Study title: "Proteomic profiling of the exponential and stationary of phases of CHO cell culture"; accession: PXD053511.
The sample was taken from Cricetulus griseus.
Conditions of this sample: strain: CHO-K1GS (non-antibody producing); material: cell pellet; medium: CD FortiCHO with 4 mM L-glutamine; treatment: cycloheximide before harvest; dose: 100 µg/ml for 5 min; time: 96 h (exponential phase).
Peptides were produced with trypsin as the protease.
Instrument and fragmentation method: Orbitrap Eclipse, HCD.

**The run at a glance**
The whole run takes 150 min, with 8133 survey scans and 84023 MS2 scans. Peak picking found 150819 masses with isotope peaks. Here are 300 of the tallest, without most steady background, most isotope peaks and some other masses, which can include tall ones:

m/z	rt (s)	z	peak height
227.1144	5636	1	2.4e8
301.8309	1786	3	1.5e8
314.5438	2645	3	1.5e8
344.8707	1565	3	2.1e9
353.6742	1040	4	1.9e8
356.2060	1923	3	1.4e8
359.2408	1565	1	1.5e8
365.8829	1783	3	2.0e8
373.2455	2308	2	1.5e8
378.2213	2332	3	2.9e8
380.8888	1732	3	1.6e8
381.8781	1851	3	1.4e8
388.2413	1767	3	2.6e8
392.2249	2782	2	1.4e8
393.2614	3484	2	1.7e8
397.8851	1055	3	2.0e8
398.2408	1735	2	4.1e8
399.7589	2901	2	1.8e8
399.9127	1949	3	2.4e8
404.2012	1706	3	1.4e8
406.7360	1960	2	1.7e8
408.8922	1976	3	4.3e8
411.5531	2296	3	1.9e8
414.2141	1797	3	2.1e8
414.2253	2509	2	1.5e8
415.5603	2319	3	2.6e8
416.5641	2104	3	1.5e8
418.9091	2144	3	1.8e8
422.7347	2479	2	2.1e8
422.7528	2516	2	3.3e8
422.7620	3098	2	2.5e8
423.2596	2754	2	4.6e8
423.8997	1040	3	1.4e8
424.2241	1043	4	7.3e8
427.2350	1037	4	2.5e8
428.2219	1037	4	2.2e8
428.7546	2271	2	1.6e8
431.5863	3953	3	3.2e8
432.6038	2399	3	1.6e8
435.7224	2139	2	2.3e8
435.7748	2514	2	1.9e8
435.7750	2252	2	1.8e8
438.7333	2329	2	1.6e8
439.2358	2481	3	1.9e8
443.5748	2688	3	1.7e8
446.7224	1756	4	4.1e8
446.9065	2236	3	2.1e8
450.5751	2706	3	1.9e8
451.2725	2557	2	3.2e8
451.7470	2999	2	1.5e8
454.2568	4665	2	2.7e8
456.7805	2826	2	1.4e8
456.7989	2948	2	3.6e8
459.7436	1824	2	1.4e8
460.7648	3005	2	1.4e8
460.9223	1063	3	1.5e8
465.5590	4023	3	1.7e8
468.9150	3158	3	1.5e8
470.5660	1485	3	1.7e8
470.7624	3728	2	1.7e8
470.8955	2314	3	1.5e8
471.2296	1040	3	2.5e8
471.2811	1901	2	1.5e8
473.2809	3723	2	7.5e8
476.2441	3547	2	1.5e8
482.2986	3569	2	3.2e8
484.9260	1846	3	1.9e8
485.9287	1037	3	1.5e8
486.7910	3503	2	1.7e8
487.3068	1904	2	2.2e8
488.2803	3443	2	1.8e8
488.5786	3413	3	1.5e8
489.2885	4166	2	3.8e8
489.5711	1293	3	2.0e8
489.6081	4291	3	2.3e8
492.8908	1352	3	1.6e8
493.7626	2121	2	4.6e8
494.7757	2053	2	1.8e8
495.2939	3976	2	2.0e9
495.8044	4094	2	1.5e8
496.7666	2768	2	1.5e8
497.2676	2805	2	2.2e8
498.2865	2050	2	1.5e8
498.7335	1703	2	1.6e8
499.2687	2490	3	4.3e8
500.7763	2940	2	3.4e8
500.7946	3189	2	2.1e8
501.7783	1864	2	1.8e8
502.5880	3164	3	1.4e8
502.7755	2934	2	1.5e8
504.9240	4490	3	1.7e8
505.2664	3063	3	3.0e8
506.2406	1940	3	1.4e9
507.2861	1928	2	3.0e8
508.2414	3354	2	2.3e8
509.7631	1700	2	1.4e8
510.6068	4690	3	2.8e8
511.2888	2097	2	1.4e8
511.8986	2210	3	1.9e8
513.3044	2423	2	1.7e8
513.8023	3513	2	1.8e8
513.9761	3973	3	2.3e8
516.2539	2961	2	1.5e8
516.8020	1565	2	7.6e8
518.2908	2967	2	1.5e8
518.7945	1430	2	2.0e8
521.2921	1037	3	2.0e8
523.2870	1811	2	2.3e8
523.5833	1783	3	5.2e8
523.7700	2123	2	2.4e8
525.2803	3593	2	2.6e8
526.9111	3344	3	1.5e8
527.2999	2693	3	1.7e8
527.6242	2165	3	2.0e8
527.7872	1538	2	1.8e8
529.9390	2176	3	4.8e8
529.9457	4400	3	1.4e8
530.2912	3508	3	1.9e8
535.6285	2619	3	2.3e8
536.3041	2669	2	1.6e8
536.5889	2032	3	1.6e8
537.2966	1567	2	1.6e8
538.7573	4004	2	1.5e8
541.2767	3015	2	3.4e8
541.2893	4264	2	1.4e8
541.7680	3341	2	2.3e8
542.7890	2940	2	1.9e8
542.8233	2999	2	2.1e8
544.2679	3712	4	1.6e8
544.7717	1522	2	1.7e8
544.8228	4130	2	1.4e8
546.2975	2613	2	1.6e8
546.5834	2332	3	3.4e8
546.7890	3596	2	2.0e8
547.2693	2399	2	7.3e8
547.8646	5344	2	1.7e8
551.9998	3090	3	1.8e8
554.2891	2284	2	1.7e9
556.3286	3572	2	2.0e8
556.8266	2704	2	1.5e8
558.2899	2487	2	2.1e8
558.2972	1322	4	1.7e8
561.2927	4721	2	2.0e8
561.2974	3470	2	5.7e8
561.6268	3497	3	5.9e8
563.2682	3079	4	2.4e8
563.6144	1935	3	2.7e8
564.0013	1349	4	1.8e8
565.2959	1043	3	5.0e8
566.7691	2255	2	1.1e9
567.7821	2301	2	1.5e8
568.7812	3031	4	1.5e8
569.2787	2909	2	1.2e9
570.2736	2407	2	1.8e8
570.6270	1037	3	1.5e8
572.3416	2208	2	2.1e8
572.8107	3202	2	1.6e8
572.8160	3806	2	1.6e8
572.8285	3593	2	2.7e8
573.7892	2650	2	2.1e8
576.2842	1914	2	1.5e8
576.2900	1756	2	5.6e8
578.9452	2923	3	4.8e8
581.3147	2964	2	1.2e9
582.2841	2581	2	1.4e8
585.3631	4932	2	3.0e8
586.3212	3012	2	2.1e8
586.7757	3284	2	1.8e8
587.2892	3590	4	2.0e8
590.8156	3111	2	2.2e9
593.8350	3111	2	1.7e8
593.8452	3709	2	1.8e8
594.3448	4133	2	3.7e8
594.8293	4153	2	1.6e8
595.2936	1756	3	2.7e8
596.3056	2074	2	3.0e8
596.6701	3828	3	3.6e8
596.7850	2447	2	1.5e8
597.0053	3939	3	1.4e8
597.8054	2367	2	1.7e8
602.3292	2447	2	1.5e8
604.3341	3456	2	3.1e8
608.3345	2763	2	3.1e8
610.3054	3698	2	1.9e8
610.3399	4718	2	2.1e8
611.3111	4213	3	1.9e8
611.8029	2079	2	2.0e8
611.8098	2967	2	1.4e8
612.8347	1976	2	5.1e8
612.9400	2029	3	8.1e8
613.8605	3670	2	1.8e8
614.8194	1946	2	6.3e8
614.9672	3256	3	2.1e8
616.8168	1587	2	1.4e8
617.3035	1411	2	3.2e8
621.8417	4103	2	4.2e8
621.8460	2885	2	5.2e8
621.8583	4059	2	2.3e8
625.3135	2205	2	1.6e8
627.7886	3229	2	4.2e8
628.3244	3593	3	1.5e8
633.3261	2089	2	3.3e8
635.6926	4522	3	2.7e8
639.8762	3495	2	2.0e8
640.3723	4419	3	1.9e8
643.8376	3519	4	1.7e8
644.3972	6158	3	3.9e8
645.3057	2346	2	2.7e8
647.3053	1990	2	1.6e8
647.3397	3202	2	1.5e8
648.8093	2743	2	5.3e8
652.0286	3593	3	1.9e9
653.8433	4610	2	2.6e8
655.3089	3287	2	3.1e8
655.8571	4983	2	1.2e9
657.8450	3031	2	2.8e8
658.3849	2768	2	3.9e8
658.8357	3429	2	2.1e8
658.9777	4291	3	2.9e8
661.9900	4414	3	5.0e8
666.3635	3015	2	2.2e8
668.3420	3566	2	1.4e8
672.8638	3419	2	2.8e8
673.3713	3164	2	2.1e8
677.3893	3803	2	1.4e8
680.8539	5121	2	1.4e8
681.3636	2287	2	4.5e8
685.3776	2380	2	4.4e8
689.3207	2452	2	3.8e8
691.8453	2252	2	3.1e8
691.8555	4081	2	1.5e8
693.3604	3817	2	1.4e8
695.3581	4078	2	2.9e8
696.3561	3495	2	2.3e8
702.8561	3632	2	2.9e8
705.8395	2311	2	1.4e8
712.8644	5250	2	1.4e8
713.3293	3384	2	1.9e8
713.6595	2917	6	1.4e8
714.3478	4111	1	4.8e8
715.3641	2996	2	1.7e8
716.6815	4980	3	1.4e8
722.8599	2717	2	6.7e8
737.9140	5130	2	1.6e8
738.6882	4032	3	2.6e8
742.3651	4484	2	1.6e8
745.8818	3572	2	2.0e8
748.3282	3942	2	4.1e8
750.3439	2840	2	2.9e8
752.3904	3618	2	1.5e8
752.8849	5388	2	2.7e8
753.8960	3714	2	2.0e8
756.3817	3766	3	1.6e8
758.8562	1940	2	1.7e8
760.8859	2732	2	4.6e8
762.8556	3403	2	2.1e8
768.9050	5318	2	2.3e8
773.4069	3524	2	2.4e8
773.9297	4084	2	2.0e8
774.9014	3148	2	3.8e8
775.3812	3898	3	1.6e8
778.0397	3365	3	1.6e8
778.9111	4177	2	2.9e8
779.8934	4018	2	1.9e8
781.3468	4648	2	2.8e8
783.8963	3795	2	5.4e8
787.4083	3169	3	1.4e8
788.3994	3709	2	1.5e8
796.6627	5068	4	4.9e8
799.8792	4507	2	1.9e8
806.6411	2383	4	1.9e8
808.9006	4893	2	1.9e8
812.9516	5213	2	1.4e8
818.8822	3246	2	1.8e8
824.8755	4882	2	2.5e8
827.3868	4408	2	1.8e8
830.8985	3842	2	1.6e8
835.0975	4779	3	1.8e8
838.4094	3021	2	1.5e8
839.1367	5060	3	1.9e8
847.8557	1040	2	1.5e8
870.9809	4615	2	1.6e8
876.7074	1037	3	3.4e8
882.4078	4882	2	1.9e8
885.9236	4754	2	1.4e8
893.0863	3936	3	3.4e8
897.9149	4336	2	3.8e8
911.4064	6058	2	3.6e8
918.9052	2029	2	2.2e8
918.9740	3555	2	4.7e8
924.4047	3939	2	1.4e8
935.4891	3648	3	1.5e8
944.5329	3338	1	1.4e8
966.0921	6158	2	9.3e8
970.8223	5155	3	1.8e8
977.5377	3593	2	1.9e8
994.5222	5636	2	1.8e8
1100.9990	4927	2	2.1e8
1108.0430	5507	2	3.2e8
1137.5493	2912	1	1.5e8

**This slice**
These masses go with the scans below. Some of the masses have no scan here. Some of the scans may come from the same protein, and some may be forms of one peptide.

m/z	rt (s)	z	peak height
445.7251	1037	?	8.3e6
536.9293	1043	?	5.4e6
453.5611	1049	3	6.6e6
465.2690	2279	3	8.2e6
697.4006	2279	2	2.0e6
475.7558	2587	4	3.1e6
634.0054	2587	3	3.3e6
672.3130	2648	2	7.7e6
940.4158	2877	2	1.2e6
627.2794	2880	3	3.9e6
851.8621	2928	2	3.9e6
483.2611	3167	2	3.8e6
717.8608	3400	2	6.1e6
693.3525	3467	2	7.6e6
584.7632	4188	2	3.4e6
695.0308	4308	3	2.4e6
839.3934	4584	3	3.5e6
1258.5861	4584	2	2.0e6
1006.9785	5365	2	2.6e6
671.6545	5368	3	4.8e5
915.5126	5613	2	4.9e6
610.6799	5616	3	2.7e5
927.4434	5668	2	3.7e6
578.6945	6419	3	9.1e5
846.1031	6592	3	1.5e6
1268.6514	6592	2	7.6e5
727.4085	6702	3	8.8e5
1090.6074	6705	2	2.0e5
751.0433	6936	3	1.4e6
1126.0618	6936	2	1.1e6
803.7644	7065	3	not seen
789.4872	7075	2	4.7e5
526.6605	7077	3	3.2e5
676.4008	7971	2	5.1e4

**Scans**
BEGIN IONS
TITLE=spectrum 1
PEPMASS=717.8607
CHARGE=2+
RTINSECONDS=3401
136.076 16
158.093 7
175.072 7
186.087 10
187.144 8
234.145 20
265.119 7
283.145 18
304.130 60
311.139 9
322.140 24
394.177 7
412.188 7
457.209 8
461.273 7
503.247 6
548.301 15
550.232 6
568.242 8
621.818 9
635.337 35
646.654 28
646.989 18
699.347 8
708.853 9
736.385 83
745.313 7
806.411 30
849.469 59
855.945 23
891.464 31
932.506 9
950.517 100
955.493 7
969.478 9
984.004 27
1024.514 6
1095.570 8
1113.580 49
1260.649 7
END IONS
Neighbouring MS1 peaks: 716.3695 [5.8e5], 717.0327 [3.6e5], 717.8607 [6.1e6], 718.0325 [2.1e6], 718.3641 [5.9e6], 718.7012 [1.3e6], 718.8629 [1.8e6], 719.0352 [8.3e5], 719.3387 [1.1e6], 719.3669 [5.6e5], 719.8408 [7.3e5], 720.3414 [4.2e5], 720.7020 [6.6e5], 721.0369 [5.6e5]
Assignment: SSFYTLTSSNISK
Match probability: 99%
Source protein: Nuclear pore complex protein Nup133 (Nup133, A0A8C2MEZ6)
What each peak is:
m/z 234.145: y2
m/z 461.273: y4
m/z 548.301: y5
m/z 635.337: y6
m/z 736.385: y7
m/z 849.469: y8
m/z 950.517: y9
m/z 1113.580: y10
m/z 1260.649: y11
m/z 175.072: b2
m/z 322.140: b3
m/z 932.506: y9-18
m/z 1095.570: y10-18
m/z 621.818: y11-18^2+
m/z 304.130: b3-18
m/z 568.242: b5-18
m/z 708.853: p-18^2+
m/z 265.119: internal YT
m/z 283.145: internal FY-28
m/z 311.139: internal FY
m/z 394.177: internal FYT-18
m/z 412.188: internal FYT
m/z 136.076: immonium Y

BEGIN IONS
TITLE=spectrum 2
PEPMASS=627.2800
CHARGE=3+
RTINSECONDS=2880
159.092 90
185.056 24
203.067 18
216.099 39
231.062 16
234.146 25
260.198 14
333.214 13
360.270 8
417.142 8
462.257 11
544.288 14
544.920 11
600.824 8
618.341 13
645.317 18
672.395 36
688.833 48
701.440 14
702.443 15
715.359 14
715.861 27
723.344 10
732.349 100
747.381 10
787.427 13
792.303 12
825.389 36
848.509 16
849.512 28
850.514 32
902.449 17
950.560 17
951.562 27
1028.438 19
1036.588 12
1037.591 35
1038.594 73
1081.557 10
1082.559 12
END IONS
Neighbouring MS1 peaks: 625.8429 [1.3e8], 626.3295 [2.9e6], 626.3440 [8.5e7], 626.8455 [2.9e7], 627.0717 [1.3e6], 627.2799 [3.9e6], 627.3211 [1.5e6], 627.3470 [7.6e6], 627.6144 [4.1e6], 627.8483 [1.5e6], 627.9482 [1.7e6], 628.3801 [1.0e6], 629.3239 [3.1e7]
Assignment: DDWSSSDGKDDPIEVSK
Match probability: 99%
Source protein: Nuclear pore complex protein Nup133 (Nup133, A0A8C2MEZ6)
What each peak is:
m/z 234.146: y2
m/z 333.214: y3
m/z 462.257: y4
m/z 672.395: y6
m/z 787.427: y7
m/z 902.449: y8
m/z 544.288: y10^2+
m/z 645.317: y12^2+
m/z 688.833: y13^2+
m/z 732.349: y14^2+
m/z 825.389: y15^2+
m/z 231.062: b2
m/z 417.142: b3
m/z 723.344: y14-18^2+
m/z 203.067: a2
m/z 159.092: immonium W

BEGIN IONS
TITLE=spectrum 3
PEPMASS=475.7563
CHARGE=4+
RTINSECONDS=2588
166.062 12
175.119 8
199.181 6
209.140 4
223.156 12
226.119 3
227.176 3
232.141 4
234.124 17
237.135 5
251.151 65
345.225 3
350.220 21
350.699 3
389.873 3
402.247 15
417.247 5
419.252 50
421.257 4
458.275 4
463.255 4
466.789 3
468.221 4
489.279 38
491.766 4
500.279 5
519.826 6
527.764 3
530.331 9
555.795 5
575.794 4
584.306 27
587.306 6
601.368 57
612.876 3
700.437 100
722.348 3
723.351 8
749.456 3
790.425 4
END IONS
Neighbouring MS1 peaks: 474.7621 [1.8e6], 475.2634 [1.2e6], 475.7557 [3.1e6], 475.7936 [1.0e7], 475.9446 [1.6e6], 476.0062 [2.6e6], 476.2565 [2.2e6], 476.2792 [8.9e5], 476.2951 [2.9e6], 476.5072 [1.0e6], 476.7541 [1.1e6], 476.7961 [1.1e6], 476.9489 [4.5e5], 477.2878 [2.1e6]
Assignment: IHQHALPQGQGMLSGIGR
Match probability: 99%
Source protein: Nuclear pore complex protein Nup133 (Nup133, A0A8C2MEZ6)
What each peak is:
m/z 175.119: y1
m/z 232.141: y2
m/z 345.225: y3
m/z 402.247: y4
m/z 489.279: y5
m/z 790.425: y8
m/z 251.151: b2
m/z 587.306: b5
m/z 350.699: b6^2+
m/z 463.255: b8^2+
m/z 491.766: b9^2+
m/z 555.795: b10^2+
m/z 584.306: b11^2+
m/z 389.873: b11^3+
m/z 575.794: b11-17^2+
m/z 223.156: a2
m/z 468.221: internal PQGQG
Probably mixed in: LHVAILER (2+), giving b3 350.220, y3 417.247, b4 421.257, y4 530.331, y5 601.368, y6 700.437

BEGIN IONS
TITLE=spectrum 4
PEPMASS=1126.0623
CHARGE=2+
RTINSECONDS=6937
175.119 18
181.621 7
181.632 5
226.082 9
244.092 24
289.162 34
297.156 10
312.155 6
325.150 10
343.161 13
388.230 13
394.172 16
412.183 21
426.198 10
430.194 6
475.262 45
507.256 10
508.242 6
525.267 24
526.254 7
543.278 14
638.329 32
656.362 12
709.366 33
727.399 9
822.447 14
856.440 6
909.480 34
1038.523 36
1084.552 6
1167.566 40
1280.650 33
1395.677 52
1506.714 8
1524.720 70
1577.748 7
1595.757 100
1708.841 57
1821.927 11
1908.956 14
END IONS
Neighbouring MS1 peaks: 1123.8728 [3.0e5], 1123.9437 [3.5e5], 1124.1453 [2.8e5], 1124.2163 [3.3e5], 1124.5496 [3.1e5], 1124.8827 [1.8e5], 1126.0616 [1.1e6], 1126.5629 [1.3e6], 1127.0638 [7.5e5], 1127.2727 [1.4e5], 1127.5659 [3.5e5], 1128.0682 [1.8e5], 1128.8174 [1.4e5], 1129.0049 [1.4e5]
Assignment: ENVSLLAEDLEESLAYSVGGR
Match probability: 99%
Source protein: Nuclear pore complex protein Nup133 (Nup133, A0A8C2MEZ6)
What each peak is:
m/z 175.119: y1
m/z 289.162: y3
m/z 388.230: y4
m/z 475.262: y5
m/z 638.329: y6
m/z 709.366: y7
m/z 822.447: y8
m/z 909.480: y9
m/z 1038.523: y10
m/z 1167.566: y11
m/z 1280.650: y12
m/z 1395.677: y13
m/z 1524.720: y14
m/z 1595.757: y15
m/z 1708.841: y16
m/z 1821.927: y17
m/z 1908.956: y18
m/z 244.092: b2
m/z 343.161: b3
m/z 430.194: b4
m/z 543.278: b5
m/z 656.362: b6
m/z 727.399: b7
m/z 856.440: b8
m/z 1084.552: b10
m/z 1506.714: y14-18
m/z 1577.748: y15-18
m/z 226.082: b2-18
m/z 325.150: b3-18
m/z 412.183: b4-18
m/z 525.267: b5-18
m/z 526.254: b5-17

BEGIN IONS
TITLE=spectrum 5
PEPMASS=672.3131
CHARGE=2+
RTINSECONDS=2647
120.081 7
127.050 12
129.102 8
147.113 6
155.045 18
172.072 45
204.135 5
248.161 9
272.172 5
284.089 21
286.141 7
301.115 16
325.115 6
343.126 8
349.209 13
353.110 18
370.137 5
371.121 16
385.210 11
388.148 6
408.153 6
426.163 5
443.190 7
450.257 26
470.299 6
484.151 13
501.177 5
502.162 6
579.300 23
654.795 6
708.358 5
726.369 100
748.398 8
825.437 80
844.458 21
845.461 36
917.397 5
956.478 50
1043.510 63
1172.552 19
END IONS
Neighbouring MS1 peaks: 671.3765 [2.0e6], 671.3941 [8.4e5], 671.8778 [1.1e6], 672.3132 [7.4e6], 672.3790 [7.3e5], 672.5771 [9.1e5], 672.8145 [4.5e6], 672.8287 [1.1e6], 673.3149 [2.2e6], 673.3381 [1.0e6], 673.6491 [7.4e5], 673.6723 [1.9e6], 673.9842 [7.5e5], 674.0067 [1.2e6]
Assignment: GNESMVFETTTK
Match probability: 99%
Source protein: Nuclear pore complex protein Nup133 (Nup133, A0A8C2MEZ6)
What each peak is:
m/z 147.113: y1
m/z 248.161: y2
m/z 349.209: y3
m/z 450.257: y4
m/z 579.300: y5
m/z 726.369: y6
m/z 825.437: y7
m/z 956.478: y8
m/z 1043.510: y9
m/z 1172.552: y10
m/z 172.072: b2
m/z 301.115: b3
m/z 388.148: b4
m/z 129.102: y1-18
m/z 708.358: y6-18
m/z 155.045: b2-17
m/z 284.089: b3-17
m/z 370.137: b4-18
m/z 371.121: b4-17
m/z 501.177: b5-18
m/z 502.162: b5-17
m/z 120.081: immonium F

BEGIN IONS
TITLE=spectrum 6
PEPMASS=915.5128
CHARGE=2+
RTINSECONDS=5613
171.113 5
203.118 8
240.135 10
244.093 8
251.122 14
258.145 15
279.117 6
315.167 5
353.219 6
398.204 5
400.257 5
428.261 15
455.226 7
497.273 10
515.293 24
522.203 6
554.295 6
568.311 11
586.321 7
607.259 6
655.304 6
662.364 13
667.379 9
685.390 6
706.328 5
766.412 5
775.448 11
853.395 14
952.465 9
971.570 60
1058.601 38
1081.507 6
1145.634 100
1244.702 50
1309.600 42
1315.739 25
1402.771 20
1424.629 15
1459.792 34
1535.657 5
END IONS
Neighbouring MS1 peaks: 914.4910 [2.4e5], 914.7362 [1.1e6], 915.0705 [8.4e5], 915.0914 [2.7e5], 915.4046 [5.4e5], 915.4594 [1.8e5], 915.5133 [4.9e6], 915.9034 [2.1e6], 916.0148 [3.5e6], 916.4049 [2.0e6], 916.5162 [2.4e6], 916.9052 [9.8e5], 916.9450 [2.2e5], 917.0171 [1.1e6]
Assignment: GLSLGSAVSSPVLFSPVGR
Match probability: 99%
Source protein: Nuclear pore complex protein Nup133 (Nup133, A0A8C2MEZ6)
What each peak is:
m/z 428.261: y4
m/z 515.293: y5
m/z 662.364: y6
m/z 775.448: y7
m/z 971.570: y9
m/z 1058.601: y10
m/z 1145.634: y11
m/z 1244.702: y12
m/z 1459.792: y15
m/z 171.113: b2
m/z 258.145: b3
m/z 586.321: b7
m/z 685.390: b8
m/z 1315.739: b14
m/z 1402.771: b15
m/z 240.135: b3-18
m/z 353.219: b4-18
m/z 497.273: b6-18
m/z 568.311: b7-18
m/z 667.379: b8-18
m/z 315.167: internal GSAV
Probably mixed in: FMQDPMEVFVDDETK (2+), giving b2 279.117, b4 522.203, y5 607.259, y6 706.328, y7 853.395, y8 952.465, y9 1081.507, y11 1309.600, y12 1424.629

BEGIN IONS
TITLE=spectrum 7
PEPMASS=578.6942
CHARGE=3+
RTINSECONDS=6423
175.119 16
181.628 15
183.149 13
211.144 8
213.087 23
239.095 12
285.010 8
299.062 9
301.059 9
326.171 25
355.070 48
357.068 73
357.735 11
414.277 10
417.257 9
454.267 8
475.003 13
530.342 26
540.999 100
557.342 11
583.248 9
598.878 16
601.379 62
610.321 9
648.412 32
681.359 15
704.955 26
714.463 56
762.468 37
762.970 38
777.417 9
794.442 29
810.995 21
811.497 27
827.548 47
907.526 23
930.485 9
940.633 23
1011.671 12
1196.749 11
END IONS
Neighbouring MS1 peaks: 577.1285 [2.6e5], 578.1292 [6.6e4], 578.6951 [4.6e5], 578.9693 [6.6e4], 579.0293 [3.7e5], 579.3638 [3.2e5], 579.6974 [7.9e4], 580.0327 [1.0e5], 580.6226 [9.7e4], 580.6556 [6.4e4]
Assignment: LPDLVNAAILLALNKR
Match probability: 99%
Source protein: Nuclear pore complex protein Nup133 (Nup133, A0A8C2MEZ6)
What each peak is:
m/z 175.119: y1
m/z 417.257: y3
m/z 530.342: y4
m/z 601.379: y5
m/z 714.463: y6
m/z 357.735: y6^2+
m/z 827.548: y7
m/z 414.277: y7^2+
m/z 940.633: y8
m/z 1011.671: y9
m/z 1196.749: y11
m/z 598.878: y11^2+
m/z 648.412: y12^2+
m/z 704.955: y13^2+
m/z 762.468: y14^2+
m/z 810.995: y15^2+
m/z 540.999: y15^3+
m/z 211.144: b2
m/z 326.171: b3
m/z 794.442: b8
m/z 907.526: b9
m/z 777.417: b8-17
m/z 183.149: a2
m/z 213.087: internal PD
m/z 610.321: internal PDLVNA
m/z 762.970: y14^2+ M+1
m/z 811.497: y15^2+ M+1

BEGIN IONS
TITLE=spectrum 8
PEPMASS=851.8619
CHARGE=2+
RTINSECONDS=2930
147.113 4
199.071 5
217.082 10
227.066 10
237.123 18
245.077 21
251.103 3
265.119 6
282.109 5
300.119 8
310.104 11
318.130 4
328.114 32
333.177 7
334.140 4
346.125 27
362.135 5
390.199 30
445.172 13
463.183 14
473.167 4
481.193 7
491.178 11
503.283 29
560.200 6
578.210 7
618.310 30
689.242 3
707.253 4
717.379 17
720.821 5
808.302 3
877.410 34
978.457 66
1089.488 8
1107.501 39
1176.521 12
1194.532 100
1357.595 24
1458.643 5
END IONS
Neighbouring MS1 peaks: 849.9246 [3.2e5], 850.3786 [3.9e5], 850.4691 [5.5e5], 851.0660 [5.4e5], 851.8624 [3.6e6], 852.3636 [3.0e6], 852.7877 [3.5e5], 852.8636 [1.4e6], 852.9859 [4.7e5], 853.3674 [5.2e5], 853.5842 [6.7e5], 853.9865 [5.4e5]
Assignment: EDTYSETC[Carbamidomethyl]VDLGGEK
Match probability: 99%
Source protein: Nuclear pore complex protein Nup133 (Nup133, A0A8C2MEZ6)
What each peak is:
m/z 147.113: y1
m/z 333.177: y3
m/z 390.199: y4
m/z 503.283: y5
m/z 618.310: y6
m/z 717.379: y7
m/z 877.410: y8
m/z 978.457: y9
m/z 1107.501: y10
m/z 1194.532: y11
m/z 1357.595: y12
m/z 1458.643: y13
m/z 245.077: b2
m/z 346.125: b3
m/z 1089.488: y10-18
m/z 1176.521: y11-18
m/z 720.821: y13-18^2+
m/z 227.066: b2-18
m/z 328.114: b3-18
m/z 491.178: b4-18
m/z 578.210: b5-18
m/z 707.253: b6-18
m/z 808.302: b7-18
m/z 217.082: a2
m/z 318.130: a3
m/z 237.123: internal TY-28
m/z 251.103: internal YS
m/z 265.119: internal TY
m/z 481.193: internal TYSE

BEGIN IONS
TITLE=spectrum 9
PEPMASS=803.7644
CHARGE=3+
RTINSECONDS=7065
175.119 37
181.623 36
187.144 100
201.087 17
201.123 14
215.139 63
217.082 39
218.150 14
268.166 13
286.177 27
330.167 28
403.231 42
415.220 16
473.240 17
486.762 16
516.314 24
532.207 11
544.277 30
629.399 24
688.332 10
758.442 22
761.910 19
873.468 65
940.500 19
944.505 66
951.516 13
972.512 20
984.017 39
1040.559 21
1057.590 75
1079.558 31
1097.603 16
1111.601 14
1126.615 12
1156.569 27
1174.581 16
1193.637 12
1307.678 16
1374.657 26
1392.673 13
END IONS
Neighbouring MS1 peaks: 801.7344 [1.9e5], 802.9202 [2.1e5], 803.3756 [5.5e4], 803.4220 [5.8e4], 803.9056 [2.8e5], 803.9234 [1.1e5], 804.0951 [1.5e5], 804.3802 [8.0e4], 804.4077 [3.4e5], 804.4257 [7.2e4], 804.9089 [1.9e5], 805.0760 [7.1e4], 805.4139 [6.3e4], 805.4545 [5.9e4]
Assignment: no peptide assigned

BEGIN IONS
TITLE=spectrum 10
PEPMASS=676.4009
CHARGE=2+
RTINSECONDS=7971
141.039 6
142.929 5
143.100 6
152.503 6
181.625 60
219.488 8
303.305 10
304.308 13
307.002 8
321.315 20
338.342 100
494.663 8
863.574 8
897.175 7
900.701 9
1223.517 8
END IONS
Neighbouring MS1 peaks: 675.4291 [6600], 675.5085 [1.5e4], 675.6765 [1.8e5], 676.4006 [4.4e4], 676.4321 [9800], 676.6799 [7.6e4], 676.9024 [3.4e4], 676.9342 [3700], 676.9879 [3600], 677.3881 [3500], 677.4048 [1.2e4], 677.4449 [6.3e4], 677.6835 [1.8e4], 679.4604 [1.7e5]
Assignment: no peptide assigned

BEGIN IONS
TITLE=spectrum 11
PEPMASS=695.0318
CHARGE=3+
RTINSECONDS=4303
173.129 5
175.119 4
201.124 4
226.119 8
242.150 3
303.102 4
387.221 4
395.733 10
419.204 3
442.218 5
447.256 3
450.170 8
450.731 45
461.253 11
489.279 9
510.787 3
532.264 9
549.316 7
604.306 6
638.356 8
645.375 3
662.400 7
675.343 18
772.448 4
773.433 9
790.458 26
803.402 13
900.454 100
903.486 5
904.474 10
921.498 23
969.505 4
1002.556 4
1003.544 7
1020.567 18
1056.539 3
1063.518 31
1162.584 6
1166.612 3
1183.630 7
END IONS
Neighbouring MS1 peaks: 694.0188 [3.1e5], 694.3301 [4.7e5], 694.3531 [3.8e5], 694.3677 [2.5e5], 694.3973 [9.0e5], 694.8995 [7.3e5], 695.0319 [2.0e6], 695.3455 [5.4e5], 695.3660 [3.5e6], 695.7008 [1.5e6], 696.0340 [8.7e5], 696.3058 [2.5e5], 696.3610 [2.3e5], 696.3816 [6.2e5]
Assignment: QHGIILQMVYPQADSNLR
Match probability: 99%
Source protein: Nuclear pore complex protein Nup133 (Nup133, A0A8C2MEZ6)
What each peak is:
m/z 175.119: y1
m/z 489.279: y4
m/z 604.306: y5
m/z 675.343: y6
m/z 803.402: y7
m/z 900.454: y8
m/z 450.731: y8^2+
m/z 1063.518: y9
m/z 532.264: y9^2+
m/z 1162.584: y10
m/z 549.316: b5
m/z 662.400: b6
m/z 790.458: b7
m/z 395.733: b7^2+
m/z 921.498: b8
m/z 461.253: b8^2+
m/z 1020.567: b9
m/z 510.787: b9^2+
m/z 1183.630: b10
m/z 442.218: y8-17^2+
m/z 969.505: y17-17^2+
m/z 419.204: b4-17
m/z 645.375: b6-17
m/z 772.448: b7-18
m/z 773.433: b7-17
m/z 387.221: b7-17^2+
m/z 903.486: b8-18
m/z 904.474: b8-17
m/z 1002.556: b9-18
m/z 1003.544: b9-17
m/z 1166.612: b10-17
m/z 226.119: internal PQ
m/z 242.150: internal LQ

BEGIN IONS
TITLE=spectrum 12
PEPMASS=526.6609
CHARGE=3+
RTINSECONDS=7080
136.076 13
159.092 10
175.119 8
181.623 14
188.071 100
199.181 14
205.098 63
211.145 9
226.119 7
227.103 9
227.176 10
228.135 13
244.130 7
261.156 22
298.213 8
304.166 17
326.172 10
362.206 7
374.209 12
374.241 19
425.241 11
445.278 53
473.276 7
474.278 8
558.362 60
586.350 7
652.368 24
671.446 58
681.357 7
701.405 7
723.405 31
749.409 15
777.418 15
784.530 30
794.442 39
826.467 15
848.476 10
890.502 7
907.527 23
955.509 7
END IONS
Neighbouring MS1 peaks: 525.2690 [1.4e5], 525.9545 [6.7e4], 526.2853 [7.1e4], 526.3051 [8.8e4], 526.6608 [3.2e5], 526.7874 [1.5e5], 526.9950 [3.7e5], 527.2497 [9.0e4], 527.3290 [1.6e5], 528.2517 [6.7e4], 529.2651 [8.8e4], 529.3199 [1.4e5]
Relative to scan 7, this peptide measures about 156.10 Da lighter. Recurring here: scan 7's b2, b3, b8 and b9. Shifted by that mass: scan 7's y3 to 261.156 (y2 here), y4 to 374.241 (y3 here), y5 to 445.278 (y4 here), y6 to 558.362 (y5 here), y7 to 671.446 (y6 here).
Assignment: LPDLVNAAILLALNK
Match probability: 99%
Source protein: Nuclear pore complex protein Nup133 (Nup133, A0A8C2MEZ6)
What each peak is:
m/z 261.156: y2
m/z 374.241: y3
m/z 445.278: y4
m/z 558.362: y5
m/z 671.446: y6
m/z 784.530: y7
m/z 211.145: b2
m/z 326.172: b3
m/z 652.368: b6
m/z 723.405: b7
m/z 794.442: b8
m/z 907.527: b9
m/z 244.130: y2-17
m/z 777.418: b8-17
m/z 890.502: b9-17
m/z 199.181: internal IL-28
m/z 227.176: internal IL
m/z 228.135: internal LN
m/z 298.213: internal AIL
m/z 425.241: internal PDLV

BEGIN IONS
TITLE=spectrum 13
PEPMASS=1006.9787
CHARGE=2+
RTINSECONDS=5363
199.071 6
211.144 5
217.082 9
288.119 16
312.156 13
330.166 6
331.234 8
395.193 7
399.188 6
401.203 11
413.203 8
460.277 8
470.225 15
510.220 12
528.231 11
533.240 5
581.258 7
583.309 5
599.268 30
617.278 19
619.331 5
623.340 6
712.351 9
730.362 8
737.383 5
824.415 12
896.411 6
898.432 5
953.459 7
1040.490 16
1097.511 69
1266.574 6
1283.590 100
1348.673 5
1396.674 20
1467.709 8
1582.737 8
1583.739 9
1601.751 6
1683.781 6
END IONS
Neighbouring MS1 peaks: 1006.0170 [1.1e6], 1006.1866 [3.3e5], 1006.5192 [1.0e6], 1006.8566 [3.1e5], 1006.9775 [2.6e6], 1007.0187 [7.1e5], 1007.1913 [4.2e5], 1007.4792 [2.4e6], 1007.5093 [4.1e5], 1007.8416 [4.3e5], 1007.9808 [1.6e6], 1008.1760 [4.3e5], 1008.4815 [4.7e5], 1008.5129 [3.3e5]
Assignment: ESITDAIWGSESNYEAIK
Match probability: 99%
Source protein: Nuclear pore complex protein Nup133 (Nup133, A0A8C2MEZ6)
What each peak is:
m/z 331.234: y3
m/z 460.277: y4
m/z 623.340: y5
m/z 737.383: y6
m/z 824.415: y7
m/z 953.459: y8
m/z 1040.490: y9
m/z 1097.511: y10
m/z 1283.590: y11
m/z 1396.674: y12
m/z 1467.709: y13
m/z 1582.737: y14
m/z 1683.781: y15
m/z 217.082: b2
m/z 330.166: b3
m/z 617.278: b6
m/z 730.362: b7
m/z 1266.574: y11-17
m/z 199.071: b2-18
m/z 312.156: b3-18
m/z 413.203: b4-18
m/z 528.231: b5-18
m/z 599.268: b6-18
m/z 712.351: b7-18
m/z 898.432: b8-18
m/z 288.119: internal TDA
m/z 401.203: internal ITDA
m/z 1583.739: y14 M+1

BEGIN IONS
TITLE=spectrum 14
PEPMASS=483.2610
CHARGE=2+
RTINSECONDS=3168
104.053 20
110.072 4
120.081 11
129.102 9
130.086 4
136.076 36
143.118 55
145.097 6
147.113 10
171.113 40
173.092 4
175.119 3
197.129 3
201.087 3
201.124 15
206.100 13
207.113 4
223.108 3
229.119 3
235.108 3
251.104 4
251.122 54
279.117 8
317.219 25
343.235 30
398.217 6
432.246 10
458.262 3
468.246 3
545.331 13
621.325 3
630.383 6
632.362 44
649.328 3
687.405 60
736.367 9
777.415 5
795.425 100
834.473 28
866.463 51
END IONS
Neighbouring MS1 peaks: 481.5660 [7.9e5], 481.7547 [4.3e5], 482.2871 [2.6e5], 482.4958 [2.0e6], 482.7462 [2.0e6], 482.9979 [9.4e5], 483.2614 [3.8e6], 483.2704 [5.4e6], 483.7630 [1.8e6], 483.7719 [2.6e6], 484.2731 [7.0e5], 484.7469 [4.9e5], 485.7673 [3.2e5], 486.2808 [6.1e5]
Assignment: MFGSSLPVK
Match probability: 99%
Source protein: Nuclear pore complex protein Nup133 (Nup133, A0A8C2MEZ6)
What each peak is:
m/z 147.113: y1
m/z 343.235: y3
m/z 630.383: y6
m/z 687.405: y7
m/z 834.473: y8
m/z 279.117: b2
m/z 129.102: y1-18
m/z 130.086: y1-17
m/z 251.122: a2
m/z 104.053: immonium M
m/z 120.081: immonium F
Probably mixed in: VAYSLDGLK (2+), giving b2 171.113, y3 317.219, y4 432.246, y5 545.331, y6 632.362, y7 795.425, y8 866.463

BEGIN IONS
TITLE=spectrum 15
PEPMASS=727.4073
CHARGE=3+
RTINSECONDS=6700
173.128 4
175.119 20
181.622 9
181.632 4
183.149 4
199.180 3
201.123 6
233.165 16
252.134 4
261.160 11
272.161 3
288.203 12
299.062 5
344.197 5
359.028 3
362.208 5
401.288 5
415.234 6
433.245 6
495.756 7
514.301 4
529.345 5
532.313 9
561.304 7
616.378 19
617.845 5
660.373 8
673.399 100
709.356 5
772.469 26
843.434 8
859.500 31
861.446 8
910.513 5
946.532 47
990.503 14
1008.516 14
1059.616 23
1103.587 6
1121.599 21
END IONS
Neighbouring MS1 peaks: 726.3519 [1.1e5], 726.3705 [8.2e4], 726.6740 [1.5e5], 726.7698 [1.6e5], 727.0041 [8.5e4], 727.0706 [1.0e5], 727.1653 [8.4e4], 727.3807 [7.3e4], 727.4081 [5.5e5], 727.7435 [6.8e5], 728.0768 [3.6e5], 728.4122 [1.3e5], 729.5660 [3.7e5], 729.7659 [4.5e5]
Assignment: FLTAVQGGSFILSSVGSQLIR
Match probability: 99%
Source protein: Nuclear pore complex protein Nup133 (Nup133, A0A8C2MEZ6)
What each peak is:
m/z 175.119: y1
m/z 288.203: y2
m/z 401.288: y3
m/z 529.345: y4
m/z 616.378: y5
m/z 673.399: y6
m/z 772.469: y7
m/z 859.500: y8
m/z 946.532: y9
m/z 1059.616: y10
m/z 261.160: b2
m/z 362.208: b3
m/z 433.245: b4
m/z 532.313: b5
m/z 660.373: b6
m/z 861.446: b9
m/z 1008.516: b10
m/z 1121.599: b11
m/z 344.197: b3-18
m/z 415.234: b4-18
m/z 514.301: b5-18
m/z 843.434: b9-18
m/z 990.503: b10-18
m/z 1103.587: b11-18
m/z 233.165: a2
m/z 173.128: internal LS-28
m/z 201.123: internal LS
m/z 272.161: internal TAV

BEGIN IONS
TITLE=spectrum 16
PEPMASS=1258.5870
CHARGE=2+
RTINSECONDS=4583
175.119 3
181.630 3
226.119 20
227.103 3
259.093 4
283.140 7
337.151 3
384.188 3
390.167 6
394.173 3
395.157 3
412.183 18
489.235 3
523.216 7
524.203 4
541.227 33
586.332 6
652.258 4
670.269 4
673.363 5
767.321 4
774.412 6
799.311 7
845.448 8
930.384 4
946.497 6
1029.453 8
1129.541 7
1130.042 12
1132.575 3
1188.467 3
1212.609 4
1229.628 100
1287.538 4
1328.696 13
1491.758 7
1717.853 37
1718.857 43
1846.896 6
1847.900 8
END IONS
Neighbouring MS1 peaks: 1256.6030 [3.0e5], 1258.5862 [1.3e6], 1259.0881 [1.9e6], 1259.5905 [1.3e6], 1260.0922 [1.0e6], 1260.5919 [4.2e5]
Assignment: EEPQGEEPEYVPWTATSGPSGIR
Match probability: 98%
Source protein: Nuclear pore complex protein Nup133 (Nup133, A0A8C2MEZ6)
What each peak is:
m/z 175.119: y1
m/z 586.332: y6
m/z 673.363: y7
m/z 774.412: y8
m/z 845.448: y9
m/z 946.497: y10
m/z 1132.575: y11
m/z 1229.628: y12
m/z 1328.696: y13
m/z 1491.758: y14
m/z 1717.853: y16
m/z 1846.896: y17
m/z 1129.541: y21^2+
m/z 259.093: b2
m/z 541.227: b5
m/z 670.269: b6
m/z 799.311: b7
m/z 1188.467: b10
m/z 1287.538: b11
m/z 1212.609: y12-17
m/z 523.216: b5-18
m/z 524.203: b5-17
m/z 652.258: b6-18
m/z 226.119: internal PQ
m/z 227.103: internal EP
m/z 283.140: internal PQG
m/z 390.167: internal PEY
m/z 412.183: internal EPQG
m/z 489.235: internal PEYV
m/z 1130.042: y21^2+ M+1
m/z 1718.857: y16 M+1
m/z 1847.900: y17 M+1

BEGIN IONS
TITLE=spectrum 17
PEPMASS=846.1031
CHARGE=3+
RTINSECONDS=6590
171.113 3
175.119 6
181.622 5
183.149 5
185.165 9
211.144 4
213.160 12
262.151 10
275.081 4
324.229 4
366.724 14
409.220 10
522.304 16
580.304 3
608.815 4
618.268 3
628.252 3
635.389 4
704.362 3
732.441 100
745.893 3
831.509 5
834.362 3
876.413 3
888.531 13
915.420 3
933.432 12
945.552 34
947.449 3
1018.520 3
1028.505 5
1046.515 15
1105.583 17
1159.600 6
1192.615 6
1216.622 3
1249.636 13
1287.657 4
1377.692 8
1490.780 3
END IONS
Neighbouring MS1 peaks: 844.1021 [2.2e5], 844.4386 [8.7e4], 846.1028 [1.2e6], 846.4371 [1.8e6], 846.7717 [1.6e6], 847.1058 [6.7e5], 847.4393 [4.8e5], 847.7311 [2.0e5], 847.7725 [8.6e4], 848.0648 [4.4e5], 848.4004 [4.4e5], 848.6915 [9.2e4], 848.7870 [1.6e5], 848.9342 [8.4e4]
Assignment: IVFDTQGDGILGAGSC[Carbamidomethyl]GGVPILFSR
Match probability: 99%
Source protein: Nuclear pore complex protein Nup133 (Nup133, A0A8C2MEZ6)
What each peak is:
m/z 175.119: y1
m/z 262.151: y2
m/z 409.220: y3
m/z 522.304: y4
m/z 635.389: y5
m/z 732.441: y6
m/z 366.724: y6^2+
m/z 831.509: y7
m/z 888.531: y8
m/z 945.552: y9
m/z 1105.583: y10
m/z 1192.615: y11
m/z 1249.636: y12
m/z 1377.692: y14
m/z 1490.780: y15
m/z 745.893: y15^2+
m/z 213.160: b2
m/z 704.362: b6
m/z 876.413: b8
m/z 933.432: b9
m/z 1046.515: b10
m/z 1159.600: b11
m/z 1216.622: b12
m/z 1287.657: b13
m/z 915.420: b9-18
m/z 1028.505: b10-18
m/z 185.165: a2
m/z 1018.520: a10
m/z 171.113: internal GI
m/z 183.149: internal PI-28
m/z 211.144: internal PI
m/z 275.081: internal C[Carbamidomethyl]GG
m/z 324.229: internal PIL

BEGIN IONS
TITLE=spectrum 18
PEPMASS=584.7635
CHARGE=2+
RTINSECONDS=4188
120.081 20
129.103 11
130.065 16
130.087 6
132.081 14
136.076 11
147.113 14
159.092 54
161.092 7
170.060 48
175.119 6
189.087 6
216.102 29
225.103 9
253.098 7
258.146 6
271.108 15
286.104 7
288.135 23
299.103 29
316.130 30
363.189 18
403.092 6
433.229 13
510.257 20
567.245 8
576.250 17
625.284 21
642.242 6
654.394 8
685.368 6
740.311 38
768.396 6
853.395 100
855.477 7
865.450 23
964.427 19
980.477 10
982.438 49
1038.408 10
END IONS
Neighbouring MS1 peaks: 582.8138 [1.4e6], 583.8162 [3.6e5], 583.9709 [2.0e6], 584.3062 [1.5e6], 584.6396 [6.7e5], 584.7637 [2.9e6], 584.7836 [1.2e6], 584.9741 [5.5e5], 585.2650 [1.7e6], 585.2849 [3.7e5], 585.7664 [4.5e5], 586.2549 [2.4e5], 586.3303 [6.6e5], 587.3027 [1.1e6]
Assignment: WELDDFSEK
Match probability: 99%
Source protein: Nuclear pore complex protein Nup133 (Nup133, A0A8C2MEZ6)
What each peak is:
m/z 147.113: y1
m/z 363.189: y3
m/z 510.257: y4
m/z 625.284: y5
m/z 740.311: y6
m/z 853.395: y7
m/z 982.438: y8
m/z 316.130: b2
m/z 129.103: y1-18
m/z 130.087: y1-17
m/z 258.146: y2-18
m/z 964.427: y8-18
m/z 288.135: a2
m/z 576.250: p-17^2+
m/z 120.081: immonium F
m/z 159.092: immonium W

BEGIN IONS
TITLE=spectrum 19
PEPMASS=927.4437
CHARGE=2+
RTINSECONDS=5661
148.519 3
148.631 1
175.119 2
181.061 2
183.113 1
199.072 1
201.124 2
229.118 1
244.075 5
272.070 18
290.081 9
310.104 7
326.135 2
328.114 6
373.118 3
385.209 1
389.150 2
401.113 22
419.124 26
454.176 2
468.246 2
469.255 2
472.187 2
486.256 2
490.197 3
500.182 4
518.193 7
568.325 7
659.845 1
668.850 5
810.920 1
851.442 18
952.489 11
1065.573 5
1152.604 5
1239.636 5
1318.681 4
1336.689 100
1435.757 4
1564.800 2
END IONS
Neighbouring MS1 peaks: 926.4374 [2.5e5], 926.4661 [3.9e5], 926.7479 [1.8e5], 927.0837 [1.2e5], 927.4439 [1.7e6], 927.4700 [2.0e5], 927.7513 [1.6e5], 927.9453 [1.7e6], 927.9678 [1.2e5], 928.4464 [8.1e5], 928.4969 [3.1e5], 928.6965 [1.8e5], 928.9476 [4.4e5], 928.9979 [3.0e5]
Assignment: EC[Carbamidomethyl]EVPSSLTPADVFFR
Match probability: 99%
Source protein: Nuclear pore complex protein Nup133 (Nup133, A0A8C2MEZ6)
What each peak is:
m/z 175.119: y1
m/z 469.255: y3
m/z 568.325: y4
m/z 851.442: y7
m/z 952.489: y8
m/z 1065.573: y9
m/z 1152.604: y10
m/z 1239.636: y11
m/z 1336.689: y12
m/z 668.850: y12^2+
m/z 1435.757: y13
m/z 1564.800: y14
m/z 290.081: b2
m/z 419.124: b3
m/z 518.193: b4
m/z 1318.681: y12-18
m/z 659.845: y12-18^2+
m/z 272.070: b2-18
m/z 401.113: b3-18
m/z 500.182: b4-18
m/z 490.197: a4
m/z 183.113: internal SL-18
m/z 201.124: internal SL
m/z 229.118: internal EV
m/z 385.209: internal PSSL
m/z 389.150: internal C[Carbamidomethyl]EV
m/z 486.256: internal PSSLT

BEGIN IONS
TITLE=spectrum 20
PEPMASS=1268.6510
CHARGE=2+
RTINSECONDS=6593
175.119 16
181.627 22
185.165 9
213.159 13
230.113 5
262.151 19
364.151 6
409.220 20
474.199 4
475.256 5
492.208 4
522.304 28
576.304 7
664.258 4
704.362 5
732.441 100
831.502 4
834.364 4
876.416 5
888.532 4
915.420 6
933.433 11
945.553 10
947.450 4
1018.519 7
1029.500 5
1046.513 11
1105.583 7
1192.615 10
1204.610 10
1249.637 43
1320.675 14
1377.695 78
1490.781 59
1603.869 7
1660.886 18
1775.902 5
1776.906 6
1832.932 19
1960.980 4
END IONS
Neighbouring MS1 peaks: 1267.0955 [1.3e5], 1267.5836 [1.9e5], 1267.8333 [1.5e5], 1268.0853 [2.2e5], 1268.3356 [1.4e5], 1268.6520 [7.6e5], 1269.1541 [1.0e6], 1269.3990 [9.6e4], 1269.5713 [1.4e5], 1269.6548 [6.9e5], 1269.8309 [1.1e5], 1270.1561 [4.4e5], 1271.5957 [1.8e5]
Same neutral mass as scan 17, in a different charge state and at about the same time. The peaks in common include that scan's y7, y8, y9, y10, y11, y12, y14 and y15.
Assignment: IVFDTQGDGILGAGSC[Carbamidomethyl]GGVPILFSR
Match probability: 99%
Source protein: Nuclear pore complex protein Nup133 (Nup133, A0A8C2MEZ6)
What each peak is:
m/z 175.119: y1
m/z 262.151: y2
m/z 409.220: y3
m/z 522.304: y4
m/z 732.441: y6
m/z 831.502: y7
m/z 888.532: y8
m/z 945.553: y9
m/z 1105.583: y10
m/z 1192.615: y11
m/z 1249.637: y12
m/z 1320.675: y13
m/z 1377.695: y14
m/z 1490.781: y15
m/z 1603.869: y16
m/z 1660.886: y17
m/z 1775.902: y18
m/z 1832.932: y19
m/z 1960.980: y20
m/z 213.159: b2
m/z 475.256: b4
m/z 576.304: b5
m/z 704.362: b6
m/z 876.416: b8
m/z 933.433: b9
m/z 1046.513: b10
m/z 915.420: b9-18
m/z 185.165: a2
m/z 1018.519: a10
m/z 230.113: internal TQ
m/z 364.151: internal FDT
m/z 492.208: internal FDTQ
m/z 1776.906: y18 M+1

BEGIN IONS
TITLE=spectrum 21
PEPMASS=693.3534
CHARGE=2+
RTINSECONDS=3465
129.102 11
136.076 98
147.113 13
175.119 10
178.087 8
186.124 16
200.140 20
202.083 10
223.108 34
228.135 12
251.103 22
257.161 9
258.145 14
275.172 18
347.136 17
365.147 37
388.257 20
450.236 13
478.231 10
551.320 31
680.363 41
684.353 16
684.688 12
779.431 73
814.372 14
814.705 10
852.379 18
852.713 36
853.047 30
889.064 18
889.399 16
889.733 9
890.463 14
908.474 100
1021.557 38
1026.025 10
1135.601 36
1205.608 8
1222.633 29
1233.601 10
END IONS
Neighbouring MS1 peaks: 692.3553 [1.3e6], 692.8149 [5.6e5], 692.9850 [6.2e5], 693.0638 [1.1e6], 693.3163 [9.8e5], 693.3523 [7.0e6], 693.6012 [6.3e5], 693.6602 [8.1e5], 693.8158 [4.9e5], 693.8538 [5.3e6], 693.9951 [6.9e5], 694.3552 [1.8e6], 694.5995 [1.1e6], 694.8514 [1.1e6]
Assignment: YSNLEVEYLQK
Match probability: 99%
Source protein: Nuclear pore complex protein Nup133 (Nup133, A0A8C2MEZ6)
What each peak is:
m/z 147.113: y1
m/z 275.172: y2
m/z 388.257: y3
m/z 551.320: y4
m/z 680.363: y5
m/z 779.431: y6
m/z 908.474: y7
m/z 1021.557: y8
m/z 1135.601: y9
m/z 1222.633: y10
m/z 251.103: b2
m/z 365.147: b3
m/z 478.231: b4
m/z 129.102: y1-18
m/z 257.161: y2-18
m/z 258.145: y2-17
m/z 890.463: y7-18
m/z 1205.608: y10-17
m/z 347.136: b3-18
m/z 223.108: a2
m/z 450.236: a4
m/z 684.353: p-18^2+
m/z 200.140: internal NL-28
m/z 202.083: internal SN
m/z 228.135: internal NL
m/z 136.076: immonium Y

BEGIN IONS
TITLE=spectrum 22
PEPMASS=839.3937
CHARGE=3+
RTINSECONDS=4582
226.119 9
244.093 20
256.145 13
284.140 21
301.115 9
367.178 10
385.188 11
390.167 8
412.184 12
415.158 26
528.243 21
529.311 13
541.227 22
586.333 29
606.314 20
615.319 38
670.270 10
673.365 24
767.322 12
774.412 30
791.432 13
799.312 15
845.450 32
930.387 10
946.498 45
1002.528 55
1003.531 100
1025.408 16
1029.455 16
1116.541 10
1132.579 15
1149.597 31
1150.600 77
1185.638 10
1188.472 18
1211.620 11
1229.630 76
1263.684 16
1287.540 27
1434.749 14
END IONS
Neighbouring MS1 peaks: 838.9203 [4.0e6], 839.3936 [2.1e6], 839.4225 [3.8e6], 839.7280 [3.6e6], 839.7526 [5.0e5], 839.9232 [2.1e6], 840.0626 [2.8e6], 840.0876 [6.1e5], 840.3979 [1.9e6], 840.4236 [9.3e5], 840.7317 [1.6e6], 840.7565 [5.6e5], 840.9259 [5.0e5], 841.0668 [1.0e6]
Same neutral mass as scan 16, in a different charge state and at about the same time. Shared peaks include scan 16's b11, y6, y7, y8, y9, y10, y11 and y12.
Assignment: EEPQGEEPEYVPWTATSGPSGIR
Match probability: 99%
Source protein: Nuclear pore complex protein Nup133 (Nup133, A0A8C2MEZ6)
What each peak is:
m/z 529.311: y5
m/z 586.333: y6
m/z 673.365: y7
m/z 774.412: y8
m/z 845.450: y9
m/z 946.498: y10
m/z 1132.579: y11
m/z 1229.630: y12
m/z 615.319: y12^2+
m/z 541.227: b5
m/z 670.270: b6
m/z 799.312: b7
m/z 1025.408: b9
m/z 1188.472: b10
m/z 1287.540: b11
m/z 1211.620: y12-18
m/z 606.314: y12-18^2+
m/z 226.119: internal PQ
m/z 256.145: internal PW-28
m/z 284.140: internal PW
m/z 367.178: internal PWT-18
m/z 385.188: internal PWT
m/z 390.167: internal PEY
m/z 412.184: internal EPQG
Probably mixed in: NEGNIFPNPEATFVK (2+), giving b2 244.093, b3 301.115, b4 415.158, b5 528.243, y7 791.432, y9 1002.528, y10 1149.597

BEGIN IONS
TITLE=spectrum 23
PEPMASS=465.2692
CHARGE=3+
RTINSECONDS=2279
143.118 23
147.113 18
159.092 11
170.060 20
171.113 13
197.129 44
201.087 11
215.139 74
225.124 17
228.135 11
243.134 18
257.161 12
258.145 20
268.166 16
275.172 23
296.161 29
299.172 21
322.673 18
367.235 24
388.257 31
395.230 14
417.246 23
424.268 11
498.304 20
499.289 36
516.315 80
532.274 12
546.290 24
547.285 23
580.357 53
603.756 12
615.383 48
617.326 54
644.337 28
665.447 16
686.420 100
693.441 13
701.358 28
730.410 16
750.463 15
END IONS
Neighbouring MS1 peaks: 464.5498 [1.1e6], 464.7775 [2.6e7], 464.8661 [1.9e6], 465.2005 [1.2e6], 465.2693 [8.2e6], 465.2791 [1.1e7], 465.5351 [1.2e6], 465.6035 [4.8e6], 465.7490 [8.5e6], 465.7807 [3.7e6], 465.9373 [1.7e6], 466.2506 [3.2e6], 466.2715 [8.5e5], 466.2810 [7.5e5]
Assignment: RGPLVGIGPSSTPR
Match probability: 90%
Source protein: Nuclear pore complex protein Nup133 (Nup133, A0A8C2MEZ6)
What each peak is:
m/z 547.285: y5
m/z 644.337: y6
m/z 322.673: y6^2+
m/z 701.358: y7
m/z 424.268: b4
m/z 580.357: b6
m/z 693.441: b7
m/z 750.463: b8
m/z 665.447: a7
Probably mixed in: ELAVQIQK (2+), giving y1 147.113, b2 243.134, y2 275.172, y3 388.257, y4 516.315, y5 615.383, y6 686.420

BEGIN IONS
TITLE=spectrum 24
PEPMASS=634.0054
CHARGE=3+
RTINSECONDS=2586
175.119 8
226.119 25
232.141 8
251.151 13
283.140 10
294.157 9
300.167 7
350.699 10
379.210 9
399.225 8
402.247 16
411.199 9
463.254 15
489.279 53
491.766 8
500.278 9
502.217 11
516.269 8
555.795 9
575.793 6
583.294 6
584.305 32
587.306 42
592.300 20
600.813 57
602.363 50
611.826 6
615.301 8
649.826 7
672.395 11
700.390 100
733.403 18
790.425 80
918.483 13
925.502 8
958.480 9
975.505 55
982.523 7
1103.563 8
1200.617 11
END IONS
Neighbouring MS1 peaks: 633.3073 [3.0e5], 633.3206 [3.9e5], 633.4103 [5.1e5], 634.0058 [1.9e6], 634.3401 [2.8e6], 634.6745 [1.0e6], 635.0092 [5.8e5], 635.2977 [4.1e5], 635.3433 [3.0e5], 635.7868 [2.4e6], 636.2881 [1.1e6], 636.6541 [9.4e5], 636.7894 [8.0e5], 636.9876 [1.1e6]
The same neutral mass as scan 3, at another charge and at about the same time. The peaks in common include scan 3's b9^2+, b10^2+, b11^2+, y1, y2, y4, y5 and y8.
Assignment: IHQHALPQGQGMLSGIGR
Match probability: 99%
Source protein: Nuclear pore complex protein Nup133 (Nup133, A0A8C2MEZ6)
What each peak is:
m/z 175.119: y1
m/z 232.141: y2
m/z 402.247: y4
m/z 489.279: y5
m/z 602.363: y6
m/z 733.403: y7
m/z 790.425: y8
m/z 918.483: y9
m/z 975.505: y10
m/z 1103.563: y11
m/z 1200.617: y12
m/z 600.813: y12^2+
m/z 251.151: b2
m/z 379.210: b3
m/z 516.269: b4
m/z 587.306: b5
m/z 294.157: b5^2+
m/z 700.390: b6
m/z 350.699: b6^2+
m/z 399.225: b7^2+
m/z 925.502: b8
m/z 463.254: b8^2+
m/z 982.523: b9
m/z 491.766: b9^2+
m/z 555.795: b10^2+
m/z 584.305: b11^2+
m/z 649.826: b12^2+
m/z 958.480: y10-17
m/z 592.300: y12-17^2+
m/z 575.793: b11-17^2+
m/z 672.395: a6
m/z 226.119: internal PQ
m/z 283.140: internal PQG
m/z 411.199: internal PQGQ

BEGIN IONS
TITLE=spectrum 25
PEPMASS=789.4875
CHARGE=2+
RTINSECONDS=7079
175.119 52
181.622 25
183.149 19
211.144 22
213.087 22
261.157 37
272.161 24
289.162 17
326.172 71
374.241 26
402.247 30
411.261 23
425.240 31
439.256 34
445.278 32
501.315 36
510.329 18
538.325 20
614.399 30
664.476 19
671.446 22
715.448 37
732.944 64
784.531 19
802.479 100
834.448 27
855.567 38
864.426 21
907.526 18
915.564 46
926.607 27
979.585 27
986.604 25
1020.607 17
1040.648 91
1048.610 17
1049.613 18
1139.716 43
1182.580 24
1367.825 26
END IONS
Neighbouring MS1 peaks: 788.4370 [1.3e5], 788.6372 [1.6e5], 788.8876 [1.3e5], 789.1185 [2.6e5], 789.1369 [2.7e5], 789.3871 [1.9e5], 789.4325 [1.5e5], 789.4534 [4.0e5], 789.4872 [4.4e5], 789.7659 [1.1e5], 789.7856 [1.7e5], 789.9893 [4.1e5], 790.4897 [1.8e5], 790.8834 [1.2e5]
The same neutral mass as scan 12, at another charge and at about the same time. The peaks in common include scan 12's b2, b3, b9, y2, y3, y4, y6 and y7.
Assignment: LPDLVNAAILLALNK
Match probability: 99%
Source protein: Nuclear pore complex protein Nup133 (Nup133, A0A8C2MEZ6)
What each peak is:
m/z 261.157: y2
m/z 374.241: y3
m/z 445.278: y4
m/z 671.446: y6
m/z 784.531: y7
m/z 855.567: y8
m/z 926.607: y9
m/z 1040.648: y10
m/z 1139.716: y11
m/z 1367.825: y13
m/z 732.944: y14^2+
m/z 211.144: b2
m/z 326.172: b3
m/z 439.256: b4
m/z 538.325: b5
m/z 907.526: b9
m/z 1020.607: b10
m/z 183.149: a2
m/z 411.261: a4
m/z 510.329: a5
m/z 213.087: internal PD
m/z 425.240: internal PDLV
Probably mixed in: KPLVIIAEDVDGEALSTLVLNR (3+), giving y1 175.119, y2 289.162, y3 402.247, y4 501.315, y5 614.399, b6 664.476, y6 715.448, y7 802.479, y8 915.564, b9 979.585, y9 986.604

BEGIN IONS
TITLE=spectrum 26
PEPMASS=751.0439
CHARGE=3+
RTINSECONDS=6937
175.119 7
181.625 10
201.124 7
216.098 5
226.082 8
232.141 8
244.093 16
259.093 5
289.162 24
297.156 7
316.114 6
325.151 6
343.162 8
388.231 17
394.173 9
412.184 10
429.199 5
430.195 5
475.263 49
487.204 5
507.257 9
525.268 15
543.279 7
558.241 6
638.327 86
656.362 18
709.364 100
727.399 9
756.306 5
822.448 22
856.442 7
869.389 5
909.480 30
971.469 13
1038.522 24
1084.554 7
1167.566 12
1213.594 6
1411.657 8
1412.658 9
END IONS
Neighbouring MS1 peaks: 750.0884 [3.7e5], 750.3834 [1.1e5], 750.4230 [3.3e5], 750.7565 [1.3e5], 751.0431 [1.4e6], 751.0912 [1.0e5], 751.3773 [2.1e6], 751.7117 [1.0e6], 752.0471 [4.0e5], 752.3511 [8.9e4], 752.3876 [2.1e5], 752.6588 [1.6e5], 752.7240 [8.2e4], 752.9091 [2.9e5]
Same neutral mass as scan 4, at another charge and at about the same time. Shared peaks include scan 4's y4, y5, y6, y7, y8, y9, y10 and y11.
Assignment: ENVSLLAEDLEESLAYSVGGR
Match probability: 99%
Source protein: Nuclear pore complex protein Nup133 (Nup133, A0A8C2MEZ6)
What each peak is:
m/z 175.119: y1
m/z 232.141: y2
m/z 289.162: y3
m/z 388.231: y4
m/z 475.263: y5
m/z 638.327: y6
m/z 709.364: y7
m/z 822.448: y8
m/z 909.480: y9
m/z 1038.522: y10
m/z 1167.566: y11
m/z 244.093: b2
m/z 343.162: b3
m/z 430.195: b4
m/z 543.279: b5
m/z 656.362: b6
m/z 727.399: b7
m/z 856.442: b8
m/z 971.469: b9
m/z 1084.554: b10
m/z 1213.594: b11
m/z 226.082: b2-18
m/z 325.151: b3-18
m/z 412.184: b4-18
m/z 525.268: b5-18
m/z 1411.657: b13-18
m/z 216.098: a2
m/z 201.124: internal SL
m/z 259.093: internal EE
m/z 316.114: internal AED
m/z 429.199: internal LAED
m/z 487.204: internal EDLE
m/z 1412.658: b13-18 M+1

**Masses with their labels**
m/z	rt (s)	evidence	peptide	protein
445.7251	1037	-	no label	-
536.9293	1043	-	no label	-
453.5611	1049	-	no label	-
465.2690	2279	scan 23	RGPLVGIGPSSTPR	Nup133
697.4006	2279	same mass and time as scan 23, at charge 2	RGPLVGIGPSSTPR	Nup133
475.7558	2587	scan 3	IHQHALPQGQGMLSGIGR	Nup133
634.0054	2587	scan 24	IHQHALPQGQGMLSGIGR	Nup133
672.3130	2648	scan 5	GNESMVFETTTK	Nup133
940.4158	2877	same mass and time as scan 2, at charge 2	DDWSSSDGKDDPIEVSK	Nup133
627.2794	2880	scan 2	DDWSSSDGKDDPIEVSK	Nup133
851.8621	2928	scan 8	EDTYSETC[Carbamidomethyl]VDLGGEK	Nup133
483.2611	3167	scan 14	MFGSSLPVK	Nup133
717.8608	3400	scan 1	SSFYTLTSSNISK	Nup133
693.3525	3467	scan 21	YSNLEVEYLQK	Nup133
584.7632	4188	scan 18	WELDDFSEK	Nup133
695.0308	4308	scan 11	QHGIILQMVYPQADSNLR	Nup133
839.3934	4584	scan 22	EEPQGEEPEYVPWTATSGPSGIR	Nup133
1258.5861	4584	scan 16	EEPQGEEPEYVPWTATSGPSGIR	Nup133
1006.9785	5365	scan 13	ESITDAIWGSESNYEAIK	Nup133
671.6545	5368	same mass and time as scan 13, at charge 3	ESITDAIWGSESNYEAIK	Nup133
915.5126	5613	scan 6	GLSLGSAVSSPVLFSPVGR	Nup133
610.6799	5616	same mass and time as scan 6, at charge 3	GLSLGSAVSSPVLFSPVGR	Nup133
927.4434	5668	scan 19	EC[Carbamidomethyl]EVPSSLTPADVFFR	Nup133
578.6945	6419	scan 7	LPDLVNAAILLALNKR	Nup133
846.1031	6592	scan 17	IVFDTQGDGILGAGSC[Carbamidomethyl]GGVPILFSR	Nup133
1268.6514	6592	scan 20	IVFDTQGDGILGAGSC[Carbamidomethyl]GGVPILFSR	Nup133
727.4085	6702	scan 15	FLTAVQGGSFILSSVGSQLIR	Nup133
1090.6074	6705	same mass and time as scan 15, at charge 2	FLTAVQGGSFILSSVGSQLIR	Nup133
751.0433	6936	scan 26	ENVSLLAEDLEESLAYSVGGR	Nup133
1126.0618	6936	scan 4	ENVSLLAEDLEESLAYSVGGR	Nup133
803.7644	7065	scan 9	no label	-
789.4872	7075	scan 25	LPDLVNAAILLALNK	Nup133
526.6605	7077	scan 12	LPDLVNAAILLALNK	Nup133
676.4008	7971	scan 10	no label	-

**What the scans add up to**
- Scans 1, 2, 3, 4, 5, 6, 7, 8, 11, 12, 13, 14, 15, 16, 17, 18, 19, 20, 21, 22, 23, 24, 25 and 26: 19 peptides of Nuclear pore complex protein Nup133 (Nup133, A0A8C2MEZ6). These scans cover residues 17-30, 35-53, 82-90, 192-206, 210-230, 239-256, 283-304, 317-334, 441-465, 476-508, 659-690, 752-774, 780-797, 831-841 and 1080-1096 of its 1155 residues.